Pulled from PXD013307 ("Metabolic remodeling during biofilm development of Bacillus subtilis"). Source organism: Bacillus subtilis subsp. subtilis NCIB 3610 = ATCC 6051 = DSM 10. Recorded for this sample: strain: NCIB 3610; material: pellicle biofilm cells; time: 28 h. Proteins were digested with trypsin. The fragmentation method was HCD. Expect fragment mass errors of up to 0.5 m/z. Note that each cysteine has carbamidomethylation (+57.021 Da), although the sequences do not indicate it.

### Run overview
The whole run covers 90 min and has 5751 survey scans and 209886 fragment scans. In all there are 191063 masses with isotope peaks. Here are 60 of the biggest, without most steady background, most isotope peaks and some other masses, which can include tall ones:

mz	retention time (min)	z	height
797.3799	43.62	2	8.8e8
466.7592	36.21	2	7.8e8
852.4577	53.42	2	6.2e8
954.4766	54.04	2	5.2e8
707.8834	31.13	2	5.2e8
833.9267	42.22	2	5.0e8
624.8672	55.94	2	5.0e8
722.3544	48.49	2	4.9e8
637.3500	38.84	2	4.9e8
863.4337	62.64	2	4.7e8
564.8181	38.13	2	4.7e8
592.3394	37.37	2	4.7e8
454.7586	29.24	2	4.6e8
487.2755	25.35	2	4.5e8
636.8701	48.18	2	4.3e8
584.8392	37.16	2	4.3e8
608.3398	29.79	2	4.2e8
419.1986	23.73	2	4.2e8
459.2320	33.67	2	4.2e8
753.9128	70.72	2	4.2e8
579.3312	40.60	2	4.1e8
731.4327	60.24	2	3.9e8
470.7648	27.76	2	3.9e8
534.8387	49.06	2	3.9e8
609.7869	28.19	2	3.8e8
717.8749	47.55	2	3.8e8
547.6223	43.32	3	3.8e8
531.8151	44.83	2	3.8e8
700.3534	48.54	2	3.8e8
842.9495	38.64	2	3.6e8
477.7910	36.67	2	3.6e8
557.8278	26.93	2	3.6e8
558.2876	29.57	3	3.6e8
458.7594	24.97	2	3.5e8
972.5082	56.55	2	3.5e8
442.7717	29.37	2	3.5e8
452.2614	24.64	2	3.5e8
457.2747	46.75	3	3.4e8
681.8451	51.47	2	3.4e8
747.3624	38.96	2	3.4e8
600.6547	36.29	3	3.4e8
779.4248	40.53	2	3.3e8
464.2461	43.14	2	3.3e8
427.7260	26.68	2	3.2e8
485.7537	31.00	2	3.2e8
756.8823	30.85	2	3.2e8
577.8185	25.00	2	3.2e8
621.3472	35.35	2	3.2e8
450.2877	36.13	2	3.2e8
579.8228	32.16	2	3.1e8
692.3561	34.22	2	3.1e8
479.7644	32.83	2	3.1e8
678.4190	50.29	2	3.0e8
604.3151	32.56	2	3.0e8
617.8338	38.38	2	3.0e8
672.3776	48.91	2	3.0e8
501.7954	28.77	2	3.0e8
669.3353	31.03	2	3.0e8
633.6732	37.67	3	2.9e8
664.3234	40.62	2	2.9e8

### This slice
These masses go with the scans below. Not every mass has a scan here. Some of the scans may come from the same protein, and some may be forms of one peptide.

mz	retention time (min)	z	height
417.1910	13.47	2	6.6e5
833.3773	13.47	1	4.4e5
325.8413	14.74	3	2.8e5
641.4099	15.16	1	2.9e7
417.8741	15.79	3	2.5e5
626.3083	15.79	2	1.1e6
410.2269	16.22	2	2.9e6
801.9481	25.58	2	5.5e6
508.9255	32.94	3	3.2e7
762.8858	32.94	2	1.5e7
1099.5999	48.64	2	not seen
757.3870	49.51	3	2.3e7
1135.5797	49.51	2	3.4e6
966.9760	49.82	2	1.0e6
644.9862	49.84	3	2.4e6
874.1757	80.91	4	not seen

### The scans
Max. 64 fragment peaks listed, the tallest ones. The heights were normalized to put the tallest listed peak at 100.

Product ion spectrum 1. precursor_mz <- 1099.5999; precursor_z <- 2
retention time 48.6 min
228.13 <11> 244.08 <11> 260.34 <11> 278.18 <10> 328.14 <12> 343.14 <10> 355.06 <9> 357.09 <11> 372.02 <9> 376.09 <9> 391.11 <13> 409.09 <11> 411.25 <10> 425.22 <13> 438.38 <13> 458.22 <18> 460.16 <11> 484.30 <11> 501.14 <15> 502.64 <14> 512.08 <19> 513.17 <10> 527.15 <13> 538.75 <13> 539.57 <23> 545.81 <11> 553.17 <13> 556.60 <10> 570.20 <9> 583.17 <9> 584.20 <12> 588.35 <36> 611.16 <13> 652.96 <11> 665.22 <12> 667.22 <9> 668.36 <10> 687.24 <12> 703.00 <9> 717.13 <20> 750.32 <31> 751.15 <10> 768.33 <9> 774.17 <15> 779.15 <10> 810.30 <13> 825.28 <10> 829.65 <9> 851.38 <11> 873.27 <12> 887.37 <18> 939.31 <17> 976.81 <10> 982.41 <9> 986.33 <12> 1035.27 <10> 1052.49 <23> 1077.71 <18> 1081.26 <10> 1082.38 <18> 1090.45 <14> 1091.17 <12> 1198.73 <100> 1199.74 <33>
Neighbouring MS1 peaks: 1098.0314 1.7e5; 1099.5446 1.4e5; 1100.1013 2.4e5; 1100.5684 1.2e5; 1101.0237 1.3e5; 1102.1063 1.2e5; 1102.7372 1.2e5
Assignment: TTTGNVELAIPDDLAVKAELK
Confidence: probable
From: Uncharacterized protein YvlB (yvlB, O34628)
Fragment ions:
260.34,y2
343.14,b4-H2O
458.22,b5-NH3
460.16,y4
588.35,y5
687.24,y6
887.37,b9
982.41,b10-H2O
1090.45,parent-H2O(2+)
1198.73,y11
1199.74,y11+i

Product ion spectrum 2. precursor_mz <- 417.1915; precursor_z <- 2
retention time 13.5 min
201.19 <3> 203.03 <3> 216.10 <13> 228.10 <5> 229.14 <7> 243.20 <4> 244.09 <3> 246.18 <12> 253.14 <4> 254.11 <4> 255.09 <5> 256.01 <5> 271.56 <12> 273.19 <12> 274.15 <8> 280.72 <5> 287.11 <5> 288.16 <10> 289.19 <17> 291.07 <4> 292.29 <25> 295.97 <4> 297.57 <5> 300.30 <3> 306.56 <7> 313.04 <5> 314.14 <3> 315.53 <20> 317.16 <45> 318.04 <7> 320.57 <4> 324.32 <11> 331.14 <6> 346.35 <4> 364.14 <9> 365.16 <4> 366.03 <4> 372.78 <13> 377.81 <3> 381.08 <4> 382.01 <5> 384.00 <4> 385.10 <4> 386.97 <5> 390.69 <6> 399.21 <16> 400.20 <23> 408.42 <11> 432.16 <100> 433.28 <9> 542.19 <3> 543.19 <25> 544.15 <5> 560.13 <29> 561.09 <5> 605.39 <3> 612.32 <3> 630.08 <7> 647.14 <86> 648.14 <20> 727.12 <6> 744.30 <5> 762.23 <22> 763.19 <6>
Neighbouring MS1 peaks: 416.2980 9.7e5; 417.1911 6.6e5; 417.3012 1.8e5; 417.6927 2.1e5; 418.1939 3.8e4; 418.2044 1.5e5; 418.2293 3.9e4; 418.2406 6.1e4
Assignment: ADSQDAAR
Confidence: confident
From: Uncharacterized protein YvlB (yvlB, O34628)
Fragment ions:
228.10,y2-H2O
246.18,y2
256.01,b3-H2O
317.16,y3
324.32,y6(2+)
384.00,b4-H2O
385.10,b4-NH3
408.42,parent-H2O(2+)
432.16,y4
433.28,y4+i
542.19,y5-H2O
543.19,y5-NH3
544.15,y5-NH3+i
560.13,y5
561.09,y5+i
647.14,y6
648.14,y6+i
744.30,y7-H2O
762.23,y7
763.19,y7+i

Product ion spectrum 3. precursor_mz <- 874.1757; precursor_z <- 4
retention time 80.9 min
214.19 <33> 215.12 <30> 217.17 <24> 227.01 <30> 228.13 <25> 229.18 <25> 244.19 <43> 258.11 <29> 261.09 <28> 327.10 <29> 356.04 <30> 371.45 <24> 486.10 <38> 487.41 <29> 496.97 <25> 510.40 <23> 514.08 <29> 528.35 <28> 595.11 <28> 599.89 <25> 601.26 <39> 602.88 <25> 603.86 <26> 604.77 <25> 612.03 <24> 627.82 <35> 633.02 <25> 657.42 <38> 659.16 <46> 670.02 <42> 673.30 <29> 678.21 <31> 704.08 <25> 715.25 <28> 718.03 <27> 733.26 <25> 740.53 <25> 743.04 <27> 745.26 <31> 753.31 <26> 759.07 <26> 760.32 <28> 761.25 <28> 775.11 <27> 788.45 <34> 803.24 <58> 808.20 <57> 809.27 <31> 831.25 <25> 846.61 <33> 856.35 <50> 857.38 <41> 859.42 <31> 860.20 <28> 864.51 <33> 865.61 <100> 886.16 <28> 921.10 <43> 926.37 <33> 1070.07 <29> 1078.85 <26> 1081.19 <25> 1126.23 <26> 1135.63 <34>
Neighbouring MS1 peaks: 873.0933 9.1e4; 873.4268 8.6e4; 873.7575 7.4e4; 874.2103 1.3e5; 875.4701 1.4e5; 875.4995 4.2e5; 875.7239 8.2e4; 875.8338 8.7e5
Assignment: unidentified

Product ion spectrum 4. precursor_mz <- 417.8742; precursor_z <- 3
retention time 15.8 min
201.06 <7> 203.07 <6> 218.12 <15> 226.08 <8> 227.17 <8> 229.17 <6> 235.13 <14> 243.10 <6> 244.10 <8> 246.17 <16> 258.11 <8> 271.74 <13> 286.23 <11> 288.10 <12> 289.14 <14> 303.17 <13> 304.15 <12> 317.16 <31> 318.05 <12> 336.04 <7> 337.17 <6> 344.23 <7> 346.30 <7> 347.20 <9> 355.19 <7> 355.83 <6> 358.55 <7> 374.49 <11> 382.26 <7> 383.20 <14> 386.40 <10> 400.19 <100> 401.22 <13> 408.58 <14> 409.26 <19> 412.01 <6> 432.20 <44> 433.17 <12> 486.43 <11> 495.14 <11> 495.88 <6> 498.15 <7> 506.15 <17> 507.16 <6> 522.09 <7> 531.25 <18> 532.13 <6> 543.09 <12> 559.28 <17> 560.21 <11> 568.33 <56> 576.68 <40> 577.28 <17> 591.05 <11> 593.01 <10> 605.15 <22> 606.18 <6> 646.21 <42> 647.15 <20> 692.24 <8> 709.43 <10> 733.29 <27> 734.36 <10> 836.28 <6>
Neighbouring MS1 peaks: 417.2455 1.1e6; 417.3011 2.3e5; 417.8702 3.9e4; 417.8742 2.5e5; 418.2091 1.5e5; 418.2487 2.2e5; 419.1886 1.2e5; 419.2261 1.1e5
Compared with scan 2, this peptide measures about 418.23 Da heavier. Recurring here: that scan's y2, y3 and y4.
Assignment: VYRADSQDAAR
Confidence: confident
From: Uncharacterized protein YvlB (yvlB, O34628)
Fragment ions:
229.17,y2-NH3
235.13,a2
246.17,y2
303.17,b5(2+)
317.16,y3
432.20,y4
433.17,y4+i
576.68,y10(2+)
692.24,b6

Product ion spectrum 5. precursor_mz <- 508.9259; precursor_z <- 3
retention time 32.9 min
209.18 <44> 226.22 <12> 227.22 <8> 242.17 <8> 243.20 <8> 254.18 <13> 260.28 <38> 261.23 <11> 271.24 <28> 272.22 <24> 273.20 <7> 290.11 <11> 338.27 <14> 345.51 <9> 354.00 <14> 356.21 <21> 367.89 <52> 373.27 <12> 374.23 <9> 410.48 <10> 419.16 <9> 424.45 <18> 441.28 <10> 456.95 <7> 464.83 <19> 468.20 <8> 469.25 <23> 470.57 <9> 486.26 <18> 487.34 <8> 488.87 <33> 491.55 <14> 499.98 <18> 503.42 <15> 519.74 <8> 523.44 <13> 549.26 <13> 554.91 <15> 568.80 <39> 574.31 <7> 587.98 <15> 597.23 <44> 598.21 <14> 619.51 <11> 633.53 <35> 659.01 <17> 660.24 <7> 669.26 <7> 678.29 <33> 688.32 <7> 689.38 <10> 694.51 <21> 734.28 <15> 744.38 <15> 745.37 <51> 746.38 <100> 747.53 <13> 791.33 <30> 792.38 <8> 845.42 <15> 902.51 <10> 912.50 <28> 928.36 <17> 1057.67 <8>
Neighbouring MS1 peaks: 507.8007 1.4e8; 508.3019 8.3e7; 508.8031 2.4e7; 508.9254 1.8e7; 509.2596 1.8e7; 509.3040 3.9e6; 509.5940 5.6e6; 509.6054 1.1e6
Assignment: HAFLQHIECEIK
Confidence: confident
From: Uncharacterized protein YvlB (yvlB, O34628)
Fragment ions:
209.18,b2
242.17,y2-H2O
260.28,y2
356.21,b3
367.89,b6(2+)
424.45,b7(2+)
441.28,a4
464.83,y7(2+)
469.25,b4
488.87,b8(2+)
549.26,y4
568.80,b9(2+)
597.23,b5
598.21,b5+i
633.53,b10(2+)
659.01,y10(2+)
678.29,y5
694.51,y11(2+)
734.28,b6
791.33,y6
792.38,y6+i
928.36,y7

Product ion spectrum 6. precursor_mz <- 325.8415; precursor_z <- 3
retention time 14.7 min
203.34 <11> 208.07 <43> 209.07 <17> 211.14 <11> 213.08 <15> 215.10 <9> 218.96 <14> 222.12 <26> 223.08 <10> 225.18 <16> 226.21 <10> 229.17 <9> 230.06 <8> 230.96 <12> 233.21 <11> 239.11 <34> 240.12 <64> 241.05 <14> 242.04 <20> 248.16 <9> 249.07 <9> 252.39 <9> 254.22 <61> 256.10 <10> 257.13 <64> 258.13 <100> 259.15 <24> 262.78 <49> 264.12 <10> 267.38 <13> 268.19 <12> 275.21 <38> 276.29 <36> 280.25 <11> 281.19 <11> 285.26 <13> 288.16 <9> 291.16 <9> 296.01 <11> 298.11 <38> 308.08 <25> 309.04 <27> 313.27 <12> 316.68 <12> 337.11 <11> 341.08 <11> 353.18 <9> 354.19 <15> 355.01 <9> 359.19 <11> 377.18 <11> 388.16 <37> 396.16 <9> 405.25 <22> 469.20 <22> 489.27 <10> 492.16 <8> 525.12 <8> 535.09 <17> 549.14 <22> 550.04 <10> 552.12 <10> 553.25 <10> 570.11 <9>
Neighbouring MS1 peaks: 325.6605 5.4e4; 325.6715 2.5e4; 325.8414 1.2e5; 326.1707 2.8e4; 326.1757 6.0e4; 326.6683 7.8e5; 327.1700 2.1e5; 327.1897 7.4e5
Assignment: EKNDTIQK
Confidence: possible
From: Uncharacterized protein YvlB (yvlB, O34628), if the peptide is right
Fragment ions:
240.12,b2-H2O
257.13,y2-H2O
258.13,b2
275.21,y2
388.16,y3
489.27,y4

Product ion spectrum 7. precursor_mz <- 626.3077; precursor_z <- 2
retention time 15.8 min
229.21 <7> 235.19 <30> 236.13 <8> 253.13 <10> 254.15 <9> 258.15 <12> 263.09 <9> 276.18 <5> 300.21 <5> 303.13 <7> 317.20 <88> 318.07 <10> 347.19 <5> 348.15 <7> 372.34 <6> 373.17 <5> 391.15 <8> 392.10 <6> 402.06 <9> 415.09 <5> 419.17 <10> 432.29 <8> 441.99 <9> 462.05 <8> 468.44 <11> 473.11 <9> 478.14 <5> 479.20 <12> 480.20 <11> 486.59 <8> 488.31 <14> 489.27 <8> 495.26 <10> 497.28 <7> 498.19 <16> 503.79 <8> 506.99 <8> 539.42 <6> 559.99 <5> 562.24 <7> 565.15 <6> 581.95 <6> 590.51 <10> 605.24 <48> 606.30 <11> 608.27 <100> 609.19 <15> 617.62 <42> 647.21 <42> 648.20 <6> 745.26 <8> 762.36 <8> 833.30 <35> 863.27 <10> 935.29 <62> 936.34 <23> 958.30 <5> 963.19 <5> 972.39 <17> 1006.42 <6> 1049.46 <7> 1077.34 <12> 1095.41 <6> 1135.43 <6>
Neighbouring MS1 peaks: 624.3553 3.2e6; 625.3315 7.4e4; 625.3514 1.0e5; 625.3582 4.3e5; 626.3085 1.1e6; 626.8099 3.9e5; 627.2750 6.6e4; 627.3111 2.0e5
Compared with scan 2, the neutral mass is about 418.23 Da heavier. The peaks in common include that scan's y3, y4, y6 and y7.
Assignment: VYRADSQDAAR
Confidence: confident
From: Uncharacterized protein YvlB (yvlB, O34628)
Fragment ions:
235.19,a2
263.09,b2
317.20,y3
391.15,a3
402.06,b3-NH3
415.09,y4-NH3
419.17,b3
432.29,y4
473.11,b4-NH3
605.24,b5
606.30,b5+i
617.62,parent-H2O(2+)
647.21,y6
648.20,y6+i
745.26,y7-NH3
762.36,y7
833.30,y8
935.29,b8
936.34,b8+i
972.39,y9-NH3
1006.42,b9
1049.46,a10
1077.34,b10
1135.43,y10-NH3

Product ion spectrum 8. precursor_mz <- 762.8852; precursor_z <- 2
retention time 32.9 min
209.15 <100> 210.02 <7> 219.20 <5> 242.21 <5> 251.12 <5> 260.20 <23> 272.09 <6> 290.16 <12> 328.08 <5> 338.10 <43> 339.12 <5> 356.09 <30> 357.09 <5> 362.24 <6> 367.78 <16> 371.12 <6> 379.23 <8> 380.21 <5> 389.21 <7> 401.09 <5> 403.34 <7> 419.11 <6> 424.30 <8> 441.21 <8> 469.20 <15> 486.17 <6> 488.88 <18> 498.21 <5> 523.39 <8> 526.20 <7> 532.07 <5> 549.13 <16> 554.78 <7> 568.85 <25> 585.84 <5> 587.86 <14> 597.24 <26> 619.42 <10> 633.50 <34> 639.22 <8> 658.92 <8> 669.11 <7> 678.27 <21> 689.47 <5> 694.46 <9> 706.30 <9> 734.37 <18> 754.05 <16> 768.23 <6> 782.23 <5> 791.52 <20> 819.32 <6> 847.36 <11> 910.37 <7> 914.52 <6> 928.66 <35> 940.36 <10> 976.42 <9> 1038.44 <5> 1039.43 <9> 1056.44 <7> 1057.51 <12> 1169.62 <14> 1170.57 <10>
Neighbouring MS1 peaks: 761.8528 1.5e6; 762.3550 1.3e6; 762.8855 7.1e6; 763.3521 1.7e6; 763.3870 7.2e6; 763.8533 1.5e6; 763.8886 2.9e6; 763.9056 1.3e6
The same neutral mass as scan 5, at another charge and at about the same time. The peaks in common include that scan's b10(2+), y2, y4, y5, y6, y7, y10(2+) and y11(2+).
Assignment: HAFLQHIECEIK
Confidence: confident
From: Uncharacterized protein YvlB (yvlB, O34628)
Fragment ions:
209.15,b2
242.21,y2-H2O
260.20,y2
328.08,a3
338.10,b3-H2O
356.09,b3
357.09,b3+i
367.78,b6(2+)
371.12,y3-H2O
389.21,y3
441.21,a4
469.20,b4
488.88,b8(2+)
549.13,y4
568.85,b9(2+)
597.24,b5
633.50,b10(2+)
658.92,y10(2+)
678.27,y5
694.46,y11(2+)
734.37,b6
754.05,parent-H2O(2+)
791.52,y6
847.36,b7
910.37,y7-H2O
928.66,y7
976.42,b8
1038.44,y8-H2O
1039.43,y8-NH3
1056.44,y8
1169.62,y9
1170.57,y9+i

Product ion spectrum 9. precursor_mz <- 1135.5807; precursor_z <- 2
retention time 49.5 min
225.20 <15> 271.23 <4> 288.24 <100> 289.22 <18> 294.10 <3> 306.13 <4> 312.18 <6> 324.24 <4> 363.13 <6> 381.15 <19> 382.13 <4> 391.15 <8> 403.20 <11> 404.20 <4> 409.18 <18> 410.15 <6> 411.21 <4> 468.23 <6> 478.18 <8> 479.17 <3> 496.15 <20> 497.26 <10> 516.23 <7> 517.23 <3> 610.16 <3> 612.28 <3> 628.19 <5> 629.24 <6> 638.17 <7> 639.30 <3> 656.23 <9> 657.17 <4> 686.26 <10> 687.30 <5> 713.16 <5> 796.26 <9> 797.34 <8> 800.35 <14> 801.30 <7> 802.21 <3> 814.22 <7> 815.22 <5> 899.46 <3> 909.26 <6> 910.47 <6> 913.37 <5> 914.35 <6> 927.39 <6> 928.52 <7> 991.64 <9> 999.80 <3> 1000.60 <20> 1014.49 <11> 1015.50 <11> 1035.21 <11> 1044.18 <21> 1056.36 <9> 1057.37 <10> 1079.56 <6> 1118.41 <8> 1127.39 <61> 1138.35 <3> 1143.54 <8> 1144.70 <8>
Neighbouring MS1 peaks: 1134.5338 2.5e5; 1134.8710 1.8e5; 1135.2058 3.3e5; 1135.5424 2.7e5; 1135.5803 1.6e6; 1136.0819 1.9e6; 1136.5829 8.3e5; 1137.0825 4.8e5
Assignment: LASHSCGTIEAETINGLIDLR
Confidence: confident
From: Uncharacterized protein YvlB (yvlB, O34628)
Fragment ions:
288.24,y2
381.15,a4
391.15,b4-H2O
403.20,y3
404.20,y3+i
409.18,b4
410.15,b4+i
468.23,a5
478.18,b5-H2O
496.15,b5
516.23,y4
517.23,y4+i
612.28,y5-NH3
628.19,a6
629.24,y5
638.17,b6-H2O
639.30,b6-H2O+i
656.23,b6
657.17,b6+i
686.26,y6
687.30,y6+i
713.16,b7
796.26,b8-H2O
800.35,y7
801.30,y7+i
814.22,b8
909.26,b9-H2O
913.37,y8
927.39,b9
1014.49,y9
1056.36,b10
1127.39,b11
1143.54,y10

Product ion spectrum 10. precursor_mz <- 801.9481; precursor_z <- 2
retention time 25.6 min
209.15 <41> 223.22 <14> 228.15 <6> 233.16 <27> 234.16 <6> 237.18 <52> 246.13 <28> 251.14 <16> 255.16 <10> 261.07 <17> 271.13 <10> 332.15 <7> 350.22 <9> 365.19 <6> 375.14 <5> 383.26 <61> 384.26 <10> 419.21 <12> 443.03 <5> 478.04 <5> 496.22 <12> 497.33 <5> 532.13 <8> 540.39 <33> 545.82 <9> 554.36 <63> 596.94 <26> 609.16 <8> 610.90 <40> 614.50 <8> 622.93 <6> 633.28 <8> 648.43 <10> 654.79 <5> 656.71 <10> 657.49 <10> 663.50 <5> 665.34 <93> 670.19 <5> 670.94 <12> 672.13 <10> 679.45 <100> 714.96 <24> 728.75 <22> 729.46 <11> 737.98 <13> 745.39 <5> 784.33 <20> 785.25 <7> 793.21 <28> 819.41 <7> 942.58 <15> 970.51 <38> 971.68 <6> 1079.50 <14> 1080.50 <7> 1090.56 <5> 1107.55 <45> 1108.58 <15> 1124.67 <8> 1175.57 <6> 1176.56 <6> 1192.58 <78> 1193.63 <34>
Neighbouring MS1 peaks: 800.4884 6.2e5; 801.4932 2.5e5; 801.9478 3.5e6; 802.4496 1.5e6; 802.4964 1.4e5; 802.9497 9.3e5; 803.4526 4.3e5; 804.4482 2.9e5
Assignment: LFNGPVRGEHLHVK
Confidence: possible
Close rivals: LFNGPVRGEHIHVK, possible
The sequence fits with Ile and with Leu.
From: Uncharacterized protein YvlB (yvlB, O34628)
Fragment ions (best match):
228.15,y2-H2O
233.16,a2
246.13,y2
261.07,b2
365.19,y3-H2O
375.14,b3
383.26,y3
384.26,y3+i
496.22,y4
554.36,b10(2+)
610.90,b11(2+)
633.28,y5
679.45,b12(2+)
784.33,b7
785.25,b7+i
793.21,parent-H2O(2+)
819.41,y7
970.51,b9
971.68,b9+i
1079.50,a10
1090.56,b10-NH3
1107.55,b10
1108.58,b10+i

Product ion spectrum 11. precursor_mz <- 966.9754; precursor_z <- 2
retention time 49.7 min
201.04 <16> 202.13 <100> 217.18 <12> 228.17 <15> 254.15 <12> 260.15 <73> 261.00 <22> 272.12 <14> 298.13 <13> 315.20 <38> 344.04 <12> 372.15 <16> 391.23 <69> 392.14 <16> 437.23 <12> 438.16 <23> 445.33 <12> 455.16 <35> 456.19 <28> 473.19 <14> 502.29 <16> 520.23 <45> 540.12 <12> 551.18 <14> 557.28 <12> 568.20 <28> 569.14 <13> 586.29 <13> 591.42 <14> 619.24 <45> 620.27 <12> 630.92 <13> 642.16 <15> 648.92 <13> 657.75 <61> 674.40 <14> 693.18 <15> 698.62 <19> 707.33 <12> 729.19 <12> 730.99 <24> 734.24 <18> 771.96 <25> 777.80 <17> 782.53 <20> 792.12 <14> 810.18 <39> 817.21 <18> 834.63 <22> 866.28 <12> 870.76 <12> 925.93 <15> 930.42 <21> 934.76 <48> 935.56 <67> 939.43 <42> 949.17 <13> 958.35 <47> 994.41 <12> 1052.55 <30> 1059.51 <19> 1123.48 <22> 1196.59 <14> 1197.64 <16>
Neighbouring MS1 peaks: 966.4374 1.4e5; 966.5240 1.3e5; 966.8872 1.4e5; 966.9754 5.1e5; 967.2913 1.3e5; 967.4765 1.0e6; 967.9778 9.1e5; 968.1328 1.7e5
Assignment: SNLGTLSHELM[Oxidation]DVEMLK
Confidence: confident
From: Uncharacterized protein YvlB (yvlB, O34628)
Fragment ions:
202.13,b2
260.15,y2
298.13,b3-NH3
315.20,b3
372.15,b4
391.23,y3
392.14,y3+i
455.16,b5-H2O
473.19,b5
520.23,y4
568.20,b6-H2O
569.14,b6-H2O+i
586.29,b6
619.24,y5
620.27,y5+i
630.92,y10(2+)
657.75,b12(2+)
674.40,y11(2+)
730.99,y12(2+)
734.24,y6
810.18,y14(2+) or b8
939.43,b9
958.35,parent-H2O(2+)
994.41,y8
1052.55,b10
1123.48,y9

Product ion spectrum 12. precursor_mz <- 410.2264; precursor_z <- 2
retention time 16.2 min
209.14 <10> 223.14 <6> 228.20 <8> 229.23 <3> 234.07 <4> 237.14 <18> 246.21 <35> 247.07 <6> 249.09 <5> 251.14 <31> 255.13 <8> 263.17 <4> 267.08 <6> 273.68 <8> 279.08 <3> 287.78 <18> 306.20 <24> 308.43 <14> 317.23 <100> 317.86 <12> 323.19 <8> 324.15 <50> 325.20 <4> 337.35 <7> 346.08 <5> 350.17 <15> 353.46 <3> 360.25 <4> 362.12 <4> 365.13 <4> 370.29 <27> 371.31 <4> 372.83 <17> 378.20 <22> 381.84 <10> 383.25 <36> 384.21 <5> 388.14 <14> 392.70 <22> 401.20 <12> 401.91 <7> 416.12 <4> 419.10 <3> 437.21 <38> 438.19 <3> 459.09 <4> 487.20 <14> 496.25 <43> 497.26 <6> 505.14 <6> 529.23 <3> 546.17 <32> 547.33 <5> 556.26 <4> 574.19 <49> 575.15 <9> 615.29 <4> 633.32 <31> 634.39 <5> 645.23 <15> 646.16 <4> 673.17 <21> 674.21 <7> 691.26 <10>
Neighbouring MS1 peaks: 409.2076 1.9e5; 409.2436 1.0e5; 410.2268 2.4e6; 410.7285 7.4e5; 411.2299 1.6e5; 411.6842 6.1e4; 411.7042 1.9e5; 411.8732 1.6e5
Assignment: GEHLHVK
Confidence: possible
Close rivals: GEHIHVK, possible
The sequence fits with Ile and with Leu.
From: Uncharacterized protein YvlB (yvlB, O34628)
Fragment ions (best match):
228.20,y2-H2O
246.21,y2
287.78,b5(2+)
317.23,y5(2+)
324.15,b3
381.84,y6(2+)
383.25,y3
384.21,y3+i
401.20,parent-H2O(2+)
419.10,b4-H2O
437.21,b4
438.19,b4+i
496.25,y4
497.26,y4+i
556.26,b5-H2O
574.19,b5
575.15,b5+i
615.29,y5-H2O
633.32,y5
634.39,y5+i
673.17,b6
674.21,b6+i

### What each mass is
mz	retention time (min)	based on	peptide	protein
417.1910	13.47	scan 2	ADSQDAAR	yvlB
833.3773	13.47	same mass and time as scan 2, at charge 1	ADSQDAAR	yvlB
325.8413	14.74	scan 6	EKNDTIQK (uncertain)	yvlB, if the peptide is right
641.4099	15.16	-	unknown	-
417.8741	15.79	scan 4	VYRADSQDAAR	yvlB
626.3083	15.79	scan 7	VYRADSQDAAR	yvlB
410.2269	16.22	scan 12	GEHLHVK (I or L uncertain)	yvlB
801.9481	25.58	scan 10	LFNGPVRGEHLHVK (I or L uncertain)	yvlB
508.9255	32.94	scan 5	HAFLQHIECEIK	yvlB
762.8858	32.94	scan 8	HAFLQHIECEIK	yvlB
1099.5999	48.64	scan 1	TTTGNVELAIPDDLAVKAELK	yvlB
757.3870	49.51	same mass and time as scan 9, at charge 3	LASHSCGTIEAETINGLIDLR	yvlB
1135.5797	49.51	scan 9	LASHSCGTIEAETINGLIDLR	yvlB
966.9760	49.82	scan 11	SNLGTLSHELM[Oxidation]DVEMLK	yvlB
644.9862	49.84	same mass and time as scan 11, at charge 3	SNLGTLSHELM[Oxidation]DVEMLK	yvlB
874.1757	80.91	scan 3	unknown	-

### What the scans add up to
- Scans 1, 2, 4, 5, 7, 8, 9, 10, 11 and 12: 8 peptides of Uncharacterized protein YvlB (yvlB, O34628). These scans cover residues 137-159, 192-205, 237-257 and 288-325 of its 365 residues. Scan 6 may belong here too.